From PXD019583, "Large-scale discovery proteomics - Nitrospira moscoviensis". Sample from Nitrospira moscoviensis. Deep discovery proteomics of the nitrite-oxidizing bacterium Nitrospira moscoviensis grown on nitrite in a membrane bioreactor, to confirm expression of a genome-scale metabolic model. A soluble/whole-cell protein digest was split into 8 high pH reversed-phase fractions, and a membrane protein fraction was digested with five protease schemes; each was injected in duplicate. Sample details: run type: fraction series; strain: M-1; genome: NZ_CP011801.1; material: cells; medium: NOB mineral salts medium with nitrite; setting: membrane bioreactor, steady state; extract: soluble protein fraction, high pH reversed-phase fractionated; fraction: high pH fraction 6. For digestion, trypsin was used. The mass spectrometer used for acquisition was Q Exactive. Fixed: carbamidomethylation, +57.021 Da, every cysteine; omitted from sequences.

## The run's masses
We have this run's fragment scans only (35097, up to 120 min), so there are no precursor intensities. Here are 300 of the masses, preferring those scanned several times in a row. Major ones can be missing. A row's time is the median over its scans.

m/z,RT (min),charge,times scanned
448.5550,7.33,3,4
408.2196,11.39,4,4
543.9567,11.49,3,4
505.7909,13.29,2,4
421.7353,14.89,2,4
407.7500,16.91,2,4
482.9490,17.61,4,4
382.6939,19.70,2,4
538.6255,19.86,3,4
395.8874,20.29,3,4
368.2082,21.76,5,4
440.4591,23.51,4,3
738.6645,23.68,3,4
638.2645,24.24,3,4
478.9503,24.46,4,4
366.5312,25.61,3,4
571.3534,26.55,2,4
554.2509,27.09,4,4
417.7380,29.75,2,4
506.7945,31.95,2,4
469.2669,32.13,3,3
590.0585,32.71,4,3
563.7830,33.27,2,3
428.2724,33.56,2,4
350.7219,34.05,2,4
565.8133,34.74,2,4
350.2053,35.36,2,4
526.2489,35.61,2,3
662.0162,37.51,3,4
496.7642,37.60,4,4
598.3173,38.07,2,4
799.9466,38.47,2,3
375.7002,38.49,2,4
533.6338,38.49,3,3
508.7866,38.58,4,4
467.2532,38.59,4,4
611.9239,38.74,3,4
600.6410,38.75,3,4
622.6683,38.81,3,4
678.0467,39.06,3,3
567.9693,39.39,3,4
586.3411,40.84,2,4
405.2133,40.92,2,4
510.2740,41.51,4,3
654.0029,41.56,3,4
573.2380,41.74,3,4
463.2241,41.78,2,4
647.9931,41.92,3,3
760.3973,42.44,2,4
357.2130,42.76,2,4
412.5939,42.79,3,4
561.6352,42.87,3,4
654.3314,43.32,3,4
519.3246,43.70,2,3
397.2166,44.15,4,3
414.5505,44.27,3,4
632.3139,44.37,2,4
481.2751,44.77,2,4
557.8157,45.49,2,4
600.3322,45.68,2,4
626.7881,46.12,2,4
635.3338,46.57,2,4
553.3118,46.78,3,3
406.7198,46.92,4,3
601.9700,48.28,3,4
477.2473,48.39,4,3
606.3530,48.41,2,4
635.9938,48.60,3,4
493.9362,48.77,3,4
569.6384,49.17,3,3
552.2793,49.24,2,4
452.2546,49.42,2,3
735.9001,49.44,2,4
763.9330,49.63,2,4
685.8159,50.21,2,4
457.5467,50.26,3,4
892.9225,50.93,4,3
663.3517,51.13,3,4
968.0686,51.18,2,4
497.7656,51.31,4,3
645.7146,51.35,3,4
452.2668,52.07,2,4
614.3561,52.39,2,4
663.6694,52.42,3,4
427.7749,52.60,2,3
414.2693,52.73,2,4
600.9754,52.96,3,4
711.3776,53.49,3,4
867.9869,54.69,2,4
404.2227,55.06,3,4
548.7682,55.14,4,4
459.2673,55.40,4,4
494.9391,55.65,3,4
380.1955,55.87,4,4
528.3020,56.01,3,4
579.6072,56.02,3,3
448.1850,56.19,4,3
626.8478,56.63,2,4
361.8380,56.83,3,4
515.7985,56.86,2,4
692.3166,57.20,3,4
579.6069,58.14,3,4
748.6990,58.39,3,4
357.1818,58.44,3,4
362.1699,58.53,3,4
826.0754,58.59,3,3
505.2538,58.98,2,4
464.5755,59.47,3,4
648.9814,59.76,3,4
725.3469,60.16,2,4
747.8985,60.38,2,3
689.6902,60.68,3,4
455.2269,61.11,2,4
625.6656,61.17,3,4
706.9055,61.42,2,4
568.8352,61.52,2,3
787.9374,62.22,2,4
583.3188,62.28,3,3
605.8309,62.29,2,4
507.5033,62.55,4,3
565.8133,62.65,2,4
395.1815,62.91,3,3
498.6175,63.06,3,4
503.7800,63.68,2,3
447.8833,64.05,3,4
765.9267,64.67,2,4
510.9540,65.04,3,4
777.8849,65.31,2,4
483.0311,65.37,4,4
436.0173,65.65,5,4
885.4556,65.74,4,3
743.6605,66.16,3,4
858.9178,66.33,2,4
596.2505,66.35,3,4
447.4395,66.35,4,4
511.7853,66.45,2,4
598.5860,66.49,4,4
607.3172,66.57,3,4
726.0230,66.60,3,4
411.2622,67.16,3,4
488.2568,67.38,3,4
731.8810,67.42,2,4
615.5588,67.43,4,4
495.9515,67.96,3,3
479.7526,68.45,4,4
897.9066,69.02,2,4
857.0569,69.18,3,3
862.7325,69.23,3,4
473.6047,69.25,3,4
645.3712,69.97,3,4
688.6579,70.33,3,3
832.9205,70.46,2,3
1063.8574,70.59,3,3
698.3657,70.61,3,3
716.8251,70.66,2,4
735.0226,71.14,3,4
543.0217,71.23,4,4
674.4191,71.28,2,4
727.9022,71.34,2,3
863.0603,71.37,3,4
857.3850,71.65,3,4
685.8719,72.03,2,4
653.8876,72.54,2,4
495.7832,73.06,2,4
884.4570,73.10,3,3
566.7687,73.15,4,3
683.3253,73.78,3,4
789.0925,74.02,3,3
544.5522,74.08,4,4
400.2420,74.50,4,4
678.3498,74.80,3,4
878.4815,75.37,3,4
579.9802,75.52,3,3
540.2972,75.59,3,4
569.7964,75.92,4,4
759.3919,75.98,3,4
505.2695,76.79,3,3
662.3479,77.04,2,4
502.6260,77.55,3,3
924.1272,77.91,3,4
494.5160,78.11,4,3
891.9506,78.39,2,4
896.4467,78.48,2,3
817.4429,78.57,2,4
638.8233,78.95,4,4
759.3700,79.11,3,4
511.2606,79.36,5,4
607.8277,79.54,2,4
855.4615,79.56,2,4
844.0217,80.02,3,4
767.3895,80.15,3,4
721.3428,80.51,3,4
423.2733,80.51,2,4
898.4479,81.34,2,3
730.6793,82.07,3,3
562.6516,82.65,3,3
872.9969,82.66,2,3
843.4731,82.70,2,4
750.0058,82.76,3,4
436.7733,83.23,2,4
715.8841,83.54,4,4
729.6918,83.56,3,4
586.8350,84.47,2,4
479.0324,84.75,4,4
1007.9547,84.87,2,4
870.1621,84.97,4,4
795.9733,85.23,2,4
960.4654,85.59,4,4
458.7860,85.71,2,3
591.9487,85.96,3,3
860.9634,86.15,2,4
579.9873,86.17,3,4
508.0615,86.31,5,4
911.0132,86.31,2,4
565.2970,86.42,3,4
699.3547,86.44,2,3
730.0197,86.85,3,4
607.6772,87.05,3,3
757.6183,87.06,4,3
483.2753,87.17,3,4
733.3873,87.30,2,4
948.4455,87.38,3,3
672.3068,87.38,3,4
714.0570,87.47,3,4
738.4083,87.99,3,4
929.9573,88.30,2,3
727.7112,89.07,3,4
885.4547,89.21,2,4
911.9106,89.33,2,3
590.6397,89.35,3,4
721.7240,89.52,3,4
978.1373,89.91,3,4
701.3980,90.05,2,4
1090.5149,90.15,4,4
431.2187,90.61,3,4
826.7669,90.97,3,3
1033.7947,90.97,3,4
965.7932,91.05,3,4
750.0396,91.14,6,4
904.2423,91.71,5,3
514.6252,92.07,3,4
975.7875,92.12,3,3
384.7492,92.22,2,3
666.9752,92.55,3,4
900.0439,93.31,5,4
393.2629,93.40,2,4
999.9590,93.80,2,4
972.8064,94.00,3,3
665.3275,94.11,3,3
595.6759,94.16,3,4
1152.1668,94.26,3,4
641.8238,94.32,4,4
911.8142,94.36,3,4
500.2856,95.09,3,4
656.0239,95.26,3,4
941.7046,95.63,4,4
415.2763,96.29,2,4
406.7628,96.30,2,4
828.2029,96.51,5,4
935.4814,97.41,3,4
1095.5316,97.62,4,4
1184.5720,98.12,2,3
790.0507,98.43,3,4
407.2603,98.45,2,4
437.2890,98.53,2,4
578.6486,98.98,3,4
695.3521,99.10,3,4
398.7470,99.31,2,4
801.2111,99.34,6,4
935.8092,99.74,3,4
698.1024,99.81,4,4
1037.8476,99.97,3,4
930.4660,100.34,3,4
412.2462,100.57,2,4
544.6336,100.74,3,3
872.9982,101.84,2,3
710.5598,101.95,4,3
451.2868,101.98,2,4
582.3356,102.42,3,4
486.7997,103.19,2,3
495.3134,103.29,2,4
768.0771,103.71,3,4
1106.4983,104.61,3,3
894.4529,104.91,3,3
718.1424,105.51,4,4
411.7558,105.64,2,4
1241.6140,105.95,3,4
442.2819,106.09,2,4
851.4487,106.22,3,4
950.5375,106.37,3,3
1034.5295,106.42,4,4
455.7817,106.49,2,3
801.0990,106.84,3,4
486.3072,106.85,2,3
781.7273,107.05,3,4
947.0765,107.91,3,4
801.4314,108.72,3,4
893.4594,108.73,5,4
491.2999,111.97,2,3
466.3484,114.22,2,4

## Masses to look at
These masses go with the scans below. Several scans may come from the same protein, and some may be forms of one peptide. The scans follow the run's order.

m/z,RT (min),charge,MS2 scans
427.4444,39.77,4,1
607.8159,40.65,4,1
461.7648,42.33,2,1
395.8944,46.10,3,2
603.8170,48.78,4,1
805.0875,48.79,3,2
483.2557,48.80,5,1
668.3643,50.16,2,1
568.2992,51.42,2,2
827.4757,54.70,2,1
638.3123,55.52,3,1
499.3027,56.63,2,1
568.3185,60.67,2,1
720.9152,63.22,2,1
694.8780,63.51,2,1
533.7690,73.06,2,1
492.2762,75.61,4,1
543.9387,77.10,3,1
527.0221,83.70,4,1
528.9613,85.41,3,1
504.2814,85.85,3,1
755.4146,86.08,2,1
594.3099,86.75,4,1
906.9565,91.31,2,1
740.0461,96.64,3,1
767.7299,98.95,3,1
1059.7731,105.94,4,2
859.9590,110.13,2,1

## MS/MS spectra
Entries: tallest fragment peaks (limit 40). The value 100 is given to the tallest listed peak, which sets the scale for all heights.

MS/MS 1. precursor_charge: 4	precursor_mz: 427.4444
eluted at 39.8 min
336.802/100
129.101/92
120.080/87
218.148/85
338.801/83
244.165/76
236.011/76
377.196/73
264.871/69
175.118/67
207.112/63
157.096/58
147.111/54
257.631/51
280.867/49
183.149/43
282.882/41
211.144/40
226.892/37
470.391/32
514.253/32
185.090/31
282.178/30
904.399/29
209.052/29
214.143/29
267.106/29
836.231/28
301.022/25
Ions assigned:
175.118 → y1
377.196 → y3
514.253 → y4
257.631 → y4 2+
904.399 → y8
185.090 → b2
157.096 → a2
120.080 → imm(F)
First choice: SPSFVHM(+15.99)GAFDHMAR selected as M+1
Confidence in the match: 80%
Not ruled out: another sequence or form (20%)
Protein: NADH-quinone oxidoreductase, subunits C and D (nuoCD, A0A0K2G8R0), if the peptide is right

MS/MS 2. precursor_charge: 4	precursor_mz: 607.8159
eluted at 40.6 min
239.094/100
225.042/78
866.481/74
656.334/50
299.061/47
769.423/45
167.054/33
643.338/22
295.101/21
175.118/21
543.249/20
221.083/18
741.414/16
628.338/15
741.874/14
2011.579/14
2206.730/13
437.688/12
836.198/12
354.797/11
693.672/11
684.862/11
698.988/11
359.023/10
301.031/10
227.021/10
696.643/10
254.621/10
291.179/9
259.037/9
Ions assigned:
175.118 → y1
291.179 → y5 2+
866.481 → y8
643.338 → y12 2+
543.249 → b4
656.334 → b5
769.423 → b6
628.338 → a5
First choice: RQEELLLNM(+15.99)GPQHPSTHGVLR
Confidence in the match: 90%
Protein: NADH-quinone oxidoreductase, subunits C and D (nuoCD, A0A0K2G8R0)

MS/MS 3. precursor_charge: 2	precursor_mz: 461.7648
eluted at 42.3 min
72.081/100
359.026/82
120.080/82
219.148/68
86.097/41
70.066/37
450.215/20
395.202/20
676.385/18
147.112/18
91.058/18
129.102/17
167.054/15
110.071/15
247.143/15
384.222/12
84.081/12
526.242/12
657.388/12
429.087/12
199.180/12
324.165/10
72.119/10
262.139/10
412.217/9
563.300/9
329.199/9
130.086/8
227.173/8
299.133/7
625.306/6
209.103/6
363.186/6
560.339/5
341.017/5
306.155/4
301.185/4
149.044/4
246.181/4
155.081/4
Ions assigned:
147.112 → y1
262.139 → y2
363.186 → y3
450.215 → y4
563.300 → y5
676.385 → y6
247.143 → b2
560.339 → b5
129.102 → y1-H2O
130.086 → y1-NH3
219.148 → a2
199.180 → internal LI-CO
227.173 → internal LI
72.081 → imm(V)
84.081 → imm(K-NH3)
86.097 → imm(L/I)
120.080 → imm(F)
First choice: FVLISTDK
Confidence in the match: 99%
Protein: Putative polysaccharide biosynthesis protein EpsC (epsC, A0A0K2GFY8)
Another precursor seems to contribute: SVHAMVVPGSGLVK, 3+, precursor 460.92. Ions: y2 246.181, b3 324.165, b4 395.202, b5 526.242, b6 625.306, y7 657.388

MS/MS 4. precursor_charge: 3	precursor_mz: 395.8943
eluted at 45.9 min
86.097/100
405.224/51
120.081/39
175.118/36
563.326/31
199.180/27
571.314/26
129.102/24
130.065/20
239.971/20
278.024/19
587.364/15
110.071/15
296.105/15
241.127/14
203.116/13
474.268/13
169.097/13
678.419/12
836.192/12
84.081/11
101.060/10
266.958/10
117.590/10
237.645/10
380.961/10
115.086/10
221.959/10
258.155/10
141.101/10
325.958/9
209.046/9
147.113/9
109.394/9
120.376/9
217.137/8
Ions assigned:
175.118 → y1
474.268 → y4
571.314 → y5
258.155 → b2
405.224 → b3
203.116 → b3 2+
241.127 → b2-NH3
141.101 → internal PA-CO
169.097 → internal PA
86.097 → imm(L/I)
120.081 → imm(F)
First choice: TRFPLPAIDR
Confidence in the match: 99%
Protein: Vitamin B12-dependent ribonucleotide reductase (nrdZ, A0A0K2GB93)

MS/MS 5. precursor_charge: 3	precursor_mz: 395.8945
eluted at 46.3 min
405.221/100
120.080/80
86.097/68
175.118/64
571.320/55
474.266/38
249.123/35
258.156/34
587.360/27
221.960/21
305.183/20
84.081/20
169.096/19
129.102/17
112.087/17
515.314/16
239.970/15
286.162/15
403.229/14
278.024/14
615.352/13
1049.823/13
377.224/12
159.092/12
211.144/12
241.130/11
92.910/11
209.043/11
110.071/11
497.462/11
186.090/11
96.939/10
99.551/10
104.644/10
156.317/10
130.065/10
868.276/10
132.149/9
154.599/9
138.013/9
Same precursor as scan 4 and at about the same time. Recurring here: scan 4's b2, b3, y1, y4 and y5.
Ions assigned:
175.118 → y1
403.229 → y3
474.266 → y4
571.320 → y5
286.162 → y5 2+
258.156 → b2
405.221 → b3
615.352 → b5
241.130 → b2-NH3
377.224 → a3
587.360 → a5
169.096 → internal PA
211.144 → internal PL
86.097 → imm(L/I)
112.087 → imm(R-NH3)
120.080 → imm(F)
First choice: TRFPLPAIDR
Confidence in the match: 99%
Protein: Vitamin B12-dependent ribonucleotide reductase (nrdZ, A0A0K2GB93)

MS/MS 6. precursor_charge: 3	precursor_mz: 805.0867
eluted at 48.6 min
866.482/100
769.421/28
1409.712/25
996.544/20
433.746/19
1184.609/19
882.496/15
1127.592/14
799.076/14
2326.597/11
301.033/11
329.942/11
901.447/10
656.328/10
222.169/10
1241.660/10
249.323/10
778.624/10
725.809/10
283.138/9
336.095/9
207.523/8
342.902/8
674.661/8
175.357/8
Ions assigned:
866.482 → y8
433.746 → y8 2+
656.328 → b5
769.421 → b6
882.496 → b7
996.544 → b8
1127.592 → b9
1184.609 → b10
1409.712 → b12
799.076 → parent-NH3 3+
283.138 → internal GPQ
First choice: RQEELLLNMGPQHPSTHGVLR selected as M+1
Confidence in the match: 90%
Protein: NADH-quinone oxidoreductase, subunits C and D (nuoCD, A0A0K2G8R0)

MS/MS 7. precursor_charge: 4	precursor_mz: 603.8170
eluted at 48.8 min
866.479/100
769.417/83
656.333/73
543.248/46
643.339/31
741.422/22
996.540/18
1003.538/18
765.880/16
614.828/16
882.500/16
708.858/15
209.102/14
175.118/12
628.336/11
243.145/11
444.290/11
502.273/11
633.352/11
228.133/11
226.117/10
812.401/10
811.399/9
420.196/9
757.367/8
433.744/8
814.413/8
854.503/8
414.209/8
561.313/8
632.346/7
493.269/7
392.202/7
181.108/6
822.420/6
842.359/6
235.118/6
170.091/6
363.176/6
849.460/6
Against scan 2, the neutral mass is about 16.00 Da lighter. Recurring here: that scan's b4, b5, b6, y1, y8 and y12 2+.
Ions assigned:
175.118 → y1
444.290 → y4
866.479 → y8
433.744 → y8 2+
1003.538 → y9
502.273 → y9 2+
614.828 → y11 2+
643.339 → y12 2+
708.858 → y13 2+
765.880 → y14 2+
414.209 → b3
543.248 → b4
656.333 → b5
769.417 → b6
882.500 → b7
996.540 → b8
822.420 → b14 2+
849.460 → y8-NH3
493.269 → y9-H2O 2+
757.367 → y14-NH3 2+
628.336 → a5
741.422 → a6
854.503 → a7
226.117 → internal PQ
228.133 → internal LN
235.118 → internal HP
363.176 → internal PQH
420.196 → internal GPQH
First choice: RQEELLLNMGPQHPSTHGVLR
Confidence in the match: 99%
Protein: NADH-quinone oxidoreductase, subunits C and D (nuoCD, A0A0K2G8R0)

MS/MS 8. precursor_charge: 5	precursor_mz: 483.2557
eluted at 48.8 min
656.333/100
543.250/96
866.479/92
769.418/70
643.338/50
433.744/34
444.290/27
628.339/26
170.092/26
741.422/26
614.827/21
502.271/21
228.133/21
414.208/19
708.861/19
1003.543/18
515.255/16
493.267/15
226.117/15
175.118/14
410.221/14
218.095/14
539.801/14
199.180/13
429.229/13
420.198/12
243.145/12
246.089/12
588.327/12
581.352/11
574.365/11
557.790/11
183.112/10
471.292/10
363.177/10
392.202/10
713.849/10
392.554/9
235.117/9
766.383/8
Same neutral mass as scan 7, in a different charge state and at about the same time. Recurring here: scan 7's y4, y8, y8 2+, y9, y9 2+, y11 2+, y12 2+ and y13 2+.
Ions assigned:
175.118 → y1
444.290 → y4
581.352 → y5
866.479 → y8
433.744 → y8 2+
1003.543 → y9
502.271 → y9 2+
614.827 → y11 2+
410.221 → y11 3+
643.338 → y12 2+
429.229 → y12 3+
708.861 → y13 2+
414.208 → b3
543.250 → b4
656.333 → b5
769.418 → b6
493.267 → y9-H2O 2+
557.790 → y10-NH3 2+
515.255 → a4
628.339 → a5
741.422 → a6
218.095 → internal NM-CO
226.117 → internal PQ
228.133 → internal LN
235.117 → internal HP
246.089 → internal NM
363.177 → internal PQH
420.198 → internal GPQH
First choice: RQEELLLNMGPQHPSTHGVLR
Confidence in the match: 99%
Protein: NADH-quinone oxidoreductase, subunits C and D (nuoCD, A0A0K2G8R0)

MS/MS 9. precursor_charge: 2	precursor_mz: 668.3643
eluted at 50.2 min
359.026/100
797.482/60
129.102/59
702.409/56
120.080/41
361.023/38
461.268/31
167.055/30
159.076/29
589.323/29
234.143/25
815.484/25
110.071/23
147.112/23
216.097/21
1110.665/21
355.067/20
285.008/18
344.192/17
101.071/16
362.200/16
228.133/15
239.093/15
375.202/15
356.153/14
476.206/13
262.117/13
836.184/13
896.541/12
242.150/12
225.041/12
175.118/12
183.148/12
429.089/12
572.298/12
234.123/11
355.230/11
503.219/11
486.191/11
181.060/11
Ions assigned:
147.112 → y1
234.143 → y2
362.200 → y3
461.268 → y4
589.323 → y5
702.409 → y6
815.484 → y7
159.076 → b2
129.102 → y1-H2O
344.192 → y3-H2O
572.298 → y5-NH3
797.482 → y7-H2O
356.153 → b4-H2O
503.219 → b5-H2O
216.097 → internal TN
228.133 → internal QV
234.123 → internal NF-CO
242.150 → internal IQ
262.117 → internal NF
355.230 → internal IIQ
375.202 → internal NFI
101.071 → imm(Q)
120.080 → imm(F)
First choice: TGTNFIIQVQSK
Confidence in the match: 99%
Protein: DUF4365 domain-containing protein (NITMOv2_3731, A0A0K2GHL4)

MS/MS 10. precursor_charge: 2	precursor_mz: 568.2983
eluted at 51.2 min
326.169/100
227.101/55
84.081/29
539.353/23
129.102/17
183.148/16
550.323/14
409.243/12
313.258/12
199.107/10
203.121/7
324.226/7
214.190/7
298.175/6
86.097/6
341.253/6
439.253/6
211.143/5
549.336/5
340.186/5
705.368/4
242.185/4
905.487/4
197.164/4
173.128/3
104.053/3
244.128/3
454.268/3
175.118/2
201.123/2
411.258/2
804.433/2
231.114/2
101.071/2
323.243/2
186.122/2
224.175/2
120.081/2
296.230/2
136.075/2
Ions assigned:
175.118 → y1
705.368 → y6
804.433 → y7
905.487 → y8
231.114 → b2
203.121 → a2
86.097 → imm(L/I)
101.071 → imm(Q)
104.053 → imm(M)
First choice: MVTVGQIMTR
Confidence in the match: 90%
Protein: CBS domain-containing protein (NITMOv2_2121, A0A0K2GC63)

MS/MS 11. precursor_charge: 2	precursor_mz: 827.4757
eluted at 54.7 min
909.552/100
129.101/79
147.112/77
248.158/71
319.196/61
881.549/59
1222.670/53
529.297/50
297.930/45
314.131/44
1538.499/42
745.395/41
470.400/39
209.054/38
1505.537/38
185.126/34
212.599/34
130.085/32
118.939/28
Ions assigned:
147.112 → y1
248.158 → y2
319.196 → y3
745.395 → y7
909.552 → b9
1222.670 → b12
129.101 → y1-H2O
130.085 → y1-NH3
881.549 → a9
185.126 → internal LA
314.131 → internal PSE
First choice: GRVPLTVSVPSELATK
Confidence in the match: 90%
Protein: Ribbon-helix-helix protein CopG domain-containing protein (NITMOv2_1575, A0A0K2GAV9)

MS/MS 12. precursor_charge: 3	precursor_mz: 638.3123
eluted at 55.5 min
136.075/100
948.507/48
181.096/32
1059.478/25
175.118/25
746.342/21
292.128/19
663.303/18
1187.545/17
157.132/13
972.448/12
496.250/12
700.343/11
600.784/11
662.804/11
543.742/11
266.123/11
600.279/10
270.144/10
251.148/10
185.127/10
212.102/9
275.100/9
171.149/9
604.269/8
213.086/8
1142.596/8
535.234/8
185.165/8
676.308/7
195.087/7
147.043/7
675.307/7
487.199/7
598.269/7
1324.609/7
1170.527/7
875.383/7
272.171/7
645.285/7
Ions assigned:
175.118 → y1
496.250 → y4
700.343 → y6
972.448 → y10
1059.478 → y11
1187.545 → y12
1324.609 → y13
662.804 → y13 2+
292.128 → b2
1170.527 → y12-NH3
275.100 → b2-NH3
157.132 → internal AL-CO
185.127 → internal AL
251.148 → internal IH
266.123 → internal HQ
136.075 → imm(Y)
First choice: YQALIHQSGGGTGFSFSR
Confidence in the match: 90%
Protein: Vitamin B12-dependent ribonucleotide reductase (nrdZ, A0A0K2GB93)

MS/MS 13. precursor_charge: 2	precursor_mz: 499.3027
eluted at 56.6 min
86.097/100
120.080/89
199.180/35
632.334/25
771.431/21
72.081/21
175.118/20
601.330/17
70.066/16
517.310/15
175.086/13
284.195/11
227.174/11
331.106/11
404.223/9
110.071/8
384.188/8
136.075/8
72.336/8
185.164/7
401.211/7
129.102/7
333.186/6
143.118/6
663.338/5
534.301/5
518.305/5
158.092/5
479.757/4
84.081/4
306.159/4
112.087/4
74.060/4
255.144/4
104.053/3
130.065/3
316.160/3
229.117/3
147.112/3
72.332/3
Ions assigned:
175.118 → y1
401.211 → y3
601.330 → y5
771.431 → y7
227.174 → b2
284.195 → b3
158.092 → y1-NH3
384.188 → y3-NH3
199.180 → a2
70.066 → imm(P)
72.081 → imm(V)
74.060 → imm(T)
86.097 → imm(L/I)
112.087 → imm(R-NH3)
First choice: LLGITVPER
Confidence in the match: 98%
Protein: NADH-quinone oxidoreductase, subunits C and D (nuoCD, A0A0K2G8R0)

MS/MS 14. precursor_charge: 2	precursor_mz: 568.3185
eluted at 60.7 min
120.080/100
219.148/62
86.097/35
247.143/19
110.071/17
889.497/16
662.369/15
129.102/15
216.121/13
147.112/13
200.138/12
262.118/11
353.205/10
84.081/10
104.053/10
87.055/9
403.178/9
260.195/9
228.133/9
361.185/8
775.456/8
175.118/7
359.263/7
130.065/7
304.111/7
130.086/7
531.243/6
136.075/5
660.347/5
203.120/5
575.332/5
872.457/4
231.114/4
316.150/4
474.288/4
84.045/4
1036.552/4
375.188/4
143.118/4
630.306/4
Ions assigned:
147.112 → y1
260.195 → y2
359.263 → y3
474.288 → y4
575.332 → y5
662.369 → y6
775.456 → y7
889.497 → y8
1036.552 → y9
247.143 → b2
361.185 → b3
129.102 → y1-H2O
130.086 → y1-NH3
219.148 → a2
200.138 → internal NL-CO
228.133 → internal NL
262.118 → internal FN
304.111 → internal STD
316.150 → internal TDV
403.178 → internal STDV
84.081 → imm(K-NH3)
86.097 → imm(L/I)
87.055 → imm(N)
120.080 → imm(F)
First choice: VFNLSTDVIK
Confidence in the match: 99%
Protein: Vitamin B12-dependent ribonucleotide reductase (nrdZ, A0A0K2GB93)

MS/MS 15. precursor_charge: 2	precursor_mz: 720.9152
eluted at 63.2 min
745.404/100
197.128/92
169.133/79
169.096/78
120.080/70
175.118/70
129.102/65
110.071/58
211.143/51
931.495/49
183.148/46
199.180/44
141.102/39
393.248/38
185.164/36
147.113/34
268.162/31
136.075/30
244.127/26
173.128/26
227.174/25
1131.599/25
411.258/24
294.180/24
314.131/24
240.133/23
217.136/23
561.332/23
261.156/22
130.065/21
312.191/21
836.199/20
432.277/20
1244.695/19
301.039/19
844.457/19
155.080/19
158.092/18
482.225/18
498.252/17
Ions assigned:
147.113 → y1
432.277 → y4
561.332 → y5
745.404 → y7
844.457 → y8
931.495 → y9
1131.599 → y11
1244.695 → y12
197.128 → b2
411.258 → b4
129.102 → y1-H2O
393.248 → b4-H2O
169.133 → a2
294.180 → internal PLT-H2O
312.191 → internal PLT
314.131 → internal PSE
498.252 → internal PSELA
First choice: VPLTVSVPSELATK
Confidence in the match: 99%
Protein: Ribbon-helix-helix protein CopG domain-containing protein (NITMOv2_1575, A0A0K2GAV9)

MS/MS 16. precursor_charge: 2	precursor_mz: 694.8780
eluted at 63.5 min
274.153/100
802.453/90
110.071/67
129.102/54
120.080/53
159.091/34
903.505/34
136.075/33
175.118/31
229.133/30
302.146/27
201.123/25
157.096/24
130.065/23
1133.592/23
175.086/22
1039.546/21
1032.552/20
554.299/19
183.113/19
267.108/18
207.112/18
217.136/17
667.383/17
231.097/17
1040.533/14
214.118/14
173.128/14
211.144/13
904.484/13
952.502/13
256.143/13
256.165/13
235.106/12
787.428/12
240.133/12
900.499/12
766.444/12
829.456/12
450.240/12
Ions assigned:
175.118 → y1
450.240 → y3
802.453 → y7
903.505 → y8
1032.552 → y9
1133.592 → y10
157.096 → b2
256.165 → b3
129.102 → a2
240.133 → internal PAA
120.080 → imm(F)
First choice: GVVTETPAALFQR
Confidence in the match: 99%
Protein: Vitamin B12-dependent ribonucleotide reductase (nrdZ, A0A0K2GB93)

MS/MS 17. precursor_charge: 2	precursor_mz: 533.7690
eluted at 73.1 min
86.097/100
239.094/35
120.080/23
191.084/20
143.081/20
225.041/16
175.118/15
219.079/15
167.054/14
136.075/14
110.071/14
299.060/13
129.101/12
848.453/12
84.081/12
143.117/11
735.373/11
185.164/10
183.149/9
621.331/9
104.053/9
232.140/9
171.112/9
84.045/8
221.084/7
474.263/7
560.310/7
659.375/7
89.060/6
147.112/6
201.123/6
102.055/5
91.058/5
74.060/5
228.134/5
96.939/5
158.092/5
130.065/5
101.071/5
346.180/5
Ions assigned:
175.118 → y1
232.140 → y2
474.263 → y4
621.331 → y5
735.373 → y6
848.453 → y7
219.079 → b2
158.092 → y1-NH3
191.084 → a2
228.134 → internal LN
84.045 → imm(E-H2O)
86.097 → imm(L/I)
102.055 → imm(E)
104.053 → imm(M)
120.080 → imm(F)
First choice: SMLNFLEGR
Confidence in the match: 99%
Protein: Uncharacterized protein (NITMOv2_2335, A0A0K2GCR6)

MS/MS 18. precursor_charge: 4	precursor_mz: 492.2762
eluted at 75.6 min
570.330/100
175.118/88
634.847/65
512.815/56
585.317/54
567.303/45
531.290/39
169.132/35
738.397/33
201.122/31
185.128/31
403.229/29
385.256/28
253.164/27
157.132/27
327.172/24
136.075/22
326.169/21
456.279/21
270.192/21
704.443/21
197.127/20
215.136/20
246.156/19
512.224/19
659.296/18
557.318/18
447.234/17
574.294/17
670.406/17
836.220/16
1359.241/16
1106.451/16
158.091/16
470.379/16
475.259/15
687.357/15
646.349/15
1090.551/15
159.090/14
Ions assigned:
175.118 → y1
385.256 → y3
670.406 → y5
456.279 → y7 2+
512.815 → y8 2+
570.330 → y9 2+
634.847 → y10 2+
270.192 → b2
585.317 → b5
158.091 → y1-NH3
253.164 → b2-NH3
567.303 → b5-H2O
557.318 → a5
201.122 → internal SL
First choice: IRPMSLEDLLQREPIR
Confidence in the match: 99%
Protein: Putative polysaccharide biosynthesis protein EpsC (epsC, A0A0K2GFY8)

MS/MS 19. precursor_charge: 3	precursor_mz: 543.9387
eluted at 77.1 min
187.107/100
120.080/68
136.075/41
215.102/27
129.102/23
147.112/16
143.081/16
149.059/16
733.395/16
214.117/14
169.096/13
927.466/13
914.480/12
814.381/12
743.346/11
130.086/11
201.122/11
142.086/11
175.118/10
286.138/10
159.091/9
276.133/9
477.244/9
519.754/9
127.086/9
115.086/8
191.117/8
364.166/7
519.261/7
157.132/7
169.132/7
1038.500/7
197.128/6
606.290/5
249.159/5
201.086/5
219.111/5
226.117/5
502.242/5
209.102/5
Ions assigned:
147.112 → y1
364.166 → y3
477.244 → y4
606.290 → y5
743.346 → y6
814.381 → y7
927.466 → y8
215.102 → b2
286.138 → b3
129.102 → y1-H2O
130.086 → y1-NH3
1038.500 → y9-NH3
519.261 → y9-H2O 2+
519.754 → y9-NH3 2+
187.107 → a2
115.086 → internal AA-CO
143.081 → internal AA
191.117 → internal AF-CO
209.102 → internal AH
214.117 → internal AAA
219.111 → internal AF
276.133 → internal FQ
120.080 → imm(F)
First choice: DVAAAFQLAHELGCK
Confidence in the match: 99%
Protein: Vitamin B12-dependent ribonucleotide reductase (nrdZ, A0A0K2GB93)

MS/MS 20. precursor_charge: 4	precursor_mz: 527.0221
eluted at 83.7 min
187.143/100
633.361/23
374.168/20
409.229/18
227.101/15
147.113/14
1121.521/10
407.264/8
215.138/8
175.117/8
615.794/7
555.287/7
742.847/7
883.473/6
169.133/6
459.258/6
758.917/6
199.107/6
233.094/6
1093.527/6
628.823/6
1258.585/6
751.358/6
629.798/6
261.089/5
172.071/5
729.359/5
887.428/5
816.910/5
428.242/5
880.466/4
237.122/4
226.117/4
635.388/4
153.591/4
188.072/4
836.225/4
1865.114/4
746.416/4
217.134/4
Ions assigned:
147.113 → y1
407.264 → y3
633.361 → y5
215.138 → b2
187.143 → a2
199.107 → internal PE-CO
227.101 → internal PE
233.094 → internal ME-CO
261.089 → internal ME
374.168 → internal PEF
First choice: TIMEDIRLESFHPEFLK
Confidence in the match: 90%
Protein: Vitamin B12-dependent ribonucleotide reductase (nrdZ, A0A0K2GB93)

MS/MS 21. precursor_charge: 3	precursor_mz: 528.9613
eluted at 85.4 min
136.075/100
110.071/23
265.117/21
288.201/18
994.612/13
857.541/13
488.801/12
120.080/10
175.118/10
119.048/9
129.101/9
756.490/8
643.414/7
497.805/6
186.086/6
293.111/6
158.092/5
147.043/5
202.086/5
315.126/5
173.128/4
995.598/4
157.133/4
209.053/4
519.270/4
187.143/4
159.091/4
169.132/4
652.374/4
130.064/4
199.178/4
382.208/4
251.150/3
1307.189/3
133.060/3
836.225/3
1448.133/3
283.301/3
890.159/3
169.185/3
Ions assigned:
175.118 → y1
288.201 → y2
643.414 → y5
756.490 → y6
857.541 → y7
994.612 → y8
497.805 → y8 2+
293.111 → b2
158.092 → y1-NH3
488.801 → y8-H2O 2+
519.270 → b9-H2O 2+
265.117 → a2
186.086 → internal NA
251.150 → internal LH
315.126 → internal ENA
110.071 → imm(H)
136.075 → imm(Y)
First choice: YENALHTLLLELR
Confidence in the match: 99%
Protein: Putative polysaccharide biosynthesis protein EpsC (epsC, A0A0K2GFY8)

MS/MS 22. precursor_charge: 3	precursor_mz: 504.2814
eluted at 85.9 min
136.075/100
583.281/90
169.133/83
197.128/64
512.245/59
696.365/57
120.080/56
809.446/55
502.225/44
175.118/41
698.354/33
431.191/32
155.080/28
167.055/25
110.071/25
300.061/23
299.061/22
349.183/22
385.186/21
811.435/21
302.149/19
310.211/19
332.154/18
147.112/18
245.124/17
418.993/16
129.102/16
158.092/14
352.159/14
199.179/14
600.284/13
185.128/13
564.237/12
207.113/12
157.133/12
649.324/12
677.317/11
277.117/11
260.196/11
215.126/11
Ions assigned:
147.112 → y1
260.196 → y2
352.159 → b3
564.237 → b5
677.317 → b6
129.102 → y1-H2O
649.324 → a6
110.071 → imm(H)
120.080 → imm(F)
First choice: VDHPDILEFIALK selected as M+1
Confidence in the match: 75%
Not ruled out: another sequence or form (25%)
Protein: Vitamin B12-dependent ribonucleotide reductase (nrdZ, A0A0K2GB93), if the peptide is right

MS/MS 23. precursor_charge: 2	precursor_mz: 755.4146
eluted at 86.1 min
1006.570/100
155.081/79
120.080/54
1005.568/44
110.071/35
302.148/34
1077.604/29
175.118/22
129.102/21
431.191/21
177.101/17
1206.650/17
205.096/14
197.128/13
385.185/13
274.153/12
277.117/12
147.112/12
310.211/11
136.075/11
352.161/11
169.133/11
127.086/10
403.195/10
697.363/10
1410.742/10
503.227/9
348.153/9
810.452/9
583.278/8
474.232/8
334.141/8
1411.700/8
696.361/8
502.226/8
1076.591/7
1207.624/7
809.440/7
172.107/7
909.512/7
Ions assigned: no assignments
First choice: unassigned

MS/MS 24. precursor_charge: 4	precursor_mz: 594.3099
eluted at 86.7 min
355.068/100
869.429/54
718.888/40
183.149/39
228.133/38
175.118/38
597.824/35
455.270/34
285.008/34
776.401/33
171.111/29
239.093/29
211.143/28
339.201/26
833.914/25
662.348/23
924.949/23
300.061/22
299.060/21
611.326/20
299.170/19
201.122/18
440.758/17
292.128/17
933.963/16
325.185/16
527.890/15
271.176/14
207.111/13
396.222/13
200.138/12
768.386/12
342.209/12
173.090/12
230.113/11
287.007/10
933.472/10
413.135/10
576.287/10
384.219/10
Ions assigned:
175.118 → y1
384.219 → y6 2+
440.758 → y7 2+
597.824 → y9 2+
662.348 → y10 2+
718.888 → y11 2+
776.401 → y12 2+
833.914 → y13 2+
869.429 → y14 2+
171.111 → b2
228.133 → b3
299.170 → b4
396.222 → b5
924.949 → y15-NH3 2+
200.138 → a3
271.176 → a4
183.149 → internal PL-CO
211.143 → internal PL
325.185 → internal VGAP
339.201 → internal PLQ
First choice: AVGAPLQADDLEQWIGELHRR
Confidence in the match: 99%
Protein: Putative polysaccharide biosynthesis protein EpsC (epsC, A0A0K2GFY8)

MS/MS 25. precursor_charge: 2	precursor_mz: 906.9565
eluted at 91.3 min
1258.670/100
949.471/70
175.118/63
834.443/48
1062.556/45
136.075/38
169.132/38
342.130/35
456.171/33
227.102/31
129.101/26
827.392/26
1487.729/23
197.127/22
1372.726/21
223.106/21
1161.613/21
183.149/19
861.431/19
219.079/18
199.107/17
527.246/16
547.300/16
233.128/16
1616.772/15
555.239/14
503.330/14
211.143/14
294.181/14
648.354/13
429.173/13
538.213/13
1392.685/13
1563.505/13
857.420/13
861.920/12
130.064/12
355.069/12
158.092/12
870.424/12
Ions assigned:
175.118 → y1
547.300 → y4
648.354 → y5
834.443 → y7
949.471 → y8
1062.556 → y9
1161.613 → y10
1258.670 → y11
1372.726 → y12
1487.729 → y13
1616.772 → y14
857.420 → y15 2+
197.127 → b2
555.239 → b5
158.092 → y1-NH3
538.213 → b5-NH3
169.132 → a2
527.246 → a5
199.107 → internal PE-CO
227.102 → internal PE
342.130 → internal PED
456.171 → internal PEDN
First choice: VPEDNPVIDSVTSVWR
Confidence in the match: 99%
Protein: NADH-quinone oxidoreductase, subunits C and D (nuoCD, A0A0K2G8R0)

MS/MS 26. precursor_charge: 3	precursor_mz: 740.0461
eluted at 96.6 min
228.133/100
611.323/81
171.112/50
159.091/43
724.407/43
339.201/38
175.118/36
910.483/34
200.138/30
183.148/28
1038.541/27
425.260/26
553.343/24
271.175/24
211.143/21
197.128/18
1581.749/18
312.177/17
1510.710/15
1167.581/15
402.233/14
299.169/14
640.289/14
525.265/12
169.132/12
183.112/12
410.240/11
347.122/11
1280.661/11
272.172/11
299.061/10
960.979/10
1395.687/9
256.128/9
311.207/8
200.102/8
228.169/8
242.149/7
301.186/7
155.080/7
Compared with scan 24, this peptide measures about 156.09 Da lighter. Shared peaks include scan 24's b2, b3, b4 and y1.
Ions assigned:
175.118 → y1
312.177 → y2
425.260 → y3
611.323 → y5
724.407 → y6
910.483 → y7
1038.541 → y8
1167.581 → y9
1280.661 → y10
1395.687 → y11
1510.710 → y12
1581.749 → y13
171.112 → b2
228.133 → b3
299.169 → b4
200.138 → a3
271.175 → a4
183.148 → internal PL-CO
200.102 → internal QA
211.143 → internal PL
242.149 → internal LQ
339.201 → internal PLQ
410.240 → internal APLQ
525.265 → internal PLQAD
640.289 → internal PLQADD
159.091 → imm(W)
First choice: AVGAPLQADDLEQWIGELHR
Confidence in the match: 99%
Protein: Putative polysaccharide biosynthesis protein EpsC (epsC, A0A0K2GFY8)

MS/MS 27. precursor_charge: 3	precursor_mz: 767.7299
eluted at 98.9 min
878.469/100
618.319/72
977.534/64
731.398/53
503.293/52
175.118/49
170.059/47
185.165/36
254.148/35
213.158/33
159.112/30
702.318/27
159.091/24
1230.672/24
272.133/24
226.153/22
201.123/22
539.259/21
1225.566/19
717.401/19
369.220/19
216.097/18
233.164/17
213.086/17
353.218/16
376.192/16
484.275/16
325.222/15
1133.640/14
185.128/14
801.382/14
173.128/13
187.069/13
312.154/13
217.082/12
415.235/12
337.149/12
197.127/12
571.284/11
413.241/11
Ions assigned:
175.118 → y1
503.293 → y4
618.319 → y5
731.398 → y6
878.469 → y7
977.534 → y8
1133.640 → y10
1230.672 → y11
213.158 → b2
413.241 → b4
484.275 → b5
1225.566 → b12
272.133 → y2-NH3
185.165 → a2
187.069 → internal GE
216.097 → internal QS
217.082 → internal DT
254.148 → internal PGV
353.218 → internal PGVV
159.091 → imm(W)
First choice: LVEAAWQSGEPGVVFLDTINR
Confidence in the match: 99%
Protein: Vitamin B12-dependent ribonucleotide reductase (nrdZ, A0A0K2GB93)

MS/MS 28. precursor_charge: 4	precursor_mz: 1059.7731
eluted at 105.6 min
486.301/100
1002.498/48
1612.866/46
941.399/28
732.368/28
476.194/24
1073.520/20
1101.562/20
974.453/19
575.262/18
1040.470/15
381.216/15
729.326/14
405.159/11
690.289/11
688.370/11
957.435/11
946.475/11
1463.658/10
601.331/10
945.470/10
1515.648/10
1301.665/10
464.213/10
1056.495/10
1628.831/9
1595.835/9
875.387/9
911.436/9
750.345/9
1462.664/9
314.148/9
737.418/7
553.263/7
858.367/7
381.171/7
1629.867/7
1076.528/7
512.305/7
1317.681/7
Ions assigned:
1040.470 → y9
First choice: QQVMRDMESLIHHFIIFTQGFKPPKGETYCATEAPK selected as M+1
Confidence in the match: 50%
Not ruled out: another sequence or form (50%)
Protein: NADH-quinone oxidoreductase, subunits C and D (nuoCD, A0A0K2G8R0), if the peptide is right

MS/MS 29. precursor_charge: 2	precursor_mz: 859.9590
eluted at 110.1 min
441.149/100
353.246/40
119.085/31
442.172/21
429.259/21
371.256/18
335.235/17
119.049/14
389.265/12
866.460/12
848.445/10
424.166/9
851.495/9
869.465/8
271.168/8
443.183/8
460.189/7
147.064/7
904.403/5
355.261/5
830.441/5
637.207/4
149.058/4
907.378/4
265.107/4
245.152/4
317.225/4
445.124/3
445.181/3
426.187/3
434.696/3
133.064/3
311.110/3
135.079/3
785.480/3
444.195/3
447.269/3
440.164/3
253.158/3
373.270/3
Ions assigned: no assignments
First choice: unassigned

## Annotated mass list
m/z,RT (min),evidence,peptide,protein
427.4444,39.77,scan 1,SPSFVHM(+15.99)GAFDHMAR selected as M+1 (uncertain),"nuoCD, if the peptide is right"
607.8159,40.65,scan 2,RQEELLLNM(+15.99)GPQHPSTHGVLR,nuoCD
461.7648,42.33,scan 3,FVLISTDK,epsC
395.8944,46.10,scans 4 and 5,TRFPLPAIDR,nrdZ
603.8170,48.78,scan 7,RQEELLLNMGPQHPSTHGVLR,nuoCD
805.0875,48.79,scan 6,RQEELLLNMGPQHPSTHGVLR selected as M+1,nuoCD
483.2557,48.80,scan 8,RQEELLLNMGPQHPSTHGVLR,nuoCD
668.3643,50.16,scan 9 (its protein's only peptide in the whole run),TGTNFIIQVQSK,DUF4365 domain-containing protein (A0A0K2GHL4) (rests on one peptide)
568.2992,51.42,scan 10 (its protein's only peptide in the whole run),MVTVGQIMTR,CBS domain-containing protein (A0A0K2GC63) (rests on one peptide)
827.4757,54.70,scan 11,GRVPLTVSVPSELATK,Ribbon-helix-helix protein CopG domain-containing protein (A0A0K2GAV9)
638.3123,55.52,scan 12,YQALIHQSGGGTGFSFSR,nrdZ
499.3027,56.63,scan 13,LLGITVPER,nuoCD
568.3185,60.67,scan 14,VFNLSTDVIK,nrdZ
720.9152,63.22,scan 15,VPLTVSVPSELATK,Ribbon-helix-helix protein CopG domain-containing protein (A0A0K2GAV9)
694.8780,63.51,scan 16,GVVTETPAALFQR,nrdZ
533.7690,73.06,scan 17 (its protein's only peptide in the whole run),SMLNFLEGR,Uncharacterized protein (A0A0K2GCR6) (rests on one peptide)
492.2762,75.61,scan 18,IRPMSLEDLLQREPIR,epsC
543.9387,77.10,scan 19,DVAAAFQLAHELGCK,nrdZ
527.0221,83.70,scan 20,TIMEDIRLESFHPEFLK,nrdZ
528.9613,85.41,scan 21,YENALHTLLLELR,epsC
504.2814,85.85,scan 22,VDHPDILEFIALK selected as M+1 (uncertain),"nrdZ, if the peptide is right"
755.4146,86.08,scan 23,no label,-
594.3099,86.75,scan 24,AVGAPLQADDLEQWIGELHRR,epsC
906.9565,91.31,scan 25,VPEDNPVIDSVTSVWR,nuoCD
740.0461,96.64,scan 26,AVGAPLQADDLEQWIGELHR,epsC
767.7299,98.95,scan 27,LVEAAWQSGEPGVVFLDTINR,nrdZ
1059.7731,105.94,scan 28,QQVMRDMESLIHHFIIFTQGFKPPKGETYCATEAPK selected as M+1 (uncertain),"nuoCD, if the peptide is right"
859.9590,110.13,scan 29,no label,-

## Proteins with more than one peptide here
- Scans 2, 6, 7, 8, 13 and 25: 3 peptides of NADH-quinone oxidoreductase, subunits C and D (nuoCD, A0A0K2G8R0). These scans cover residues 91-106, 196-216 and 278-286 of its 583 residues. Scans 1 and 28 may belong here too.
- Scans 3, 18, 21, 24 and 26: 5 peptides of Putative polysaccharide biosynthesis protein EpsC (epsC, A0A0K2GFY8). These scans cover residues 272-287, 333-345, 420-427 and 584-604 of its 633 residues.
- Scans 4, 5, 12, 14, 16, 19, 20 and 27: 7 peptides of Vitamin B12-dependent ribonucleotide reductase (nrdZ, A0A0K2GB93). These scans cover residues 28-40, 112-129, 153-162, 241-261, 329-338, 448-464 and 540-554 of its 577 residues. Scan 22 may belong here too.
- Scans 11 and 15: 2 peptides of Ribbon-helix-helix protein CopG domain-containing protein (NITMOv2_1575, A0A0K2GAV9). These scans cover residues 46-61 of its 123 residues.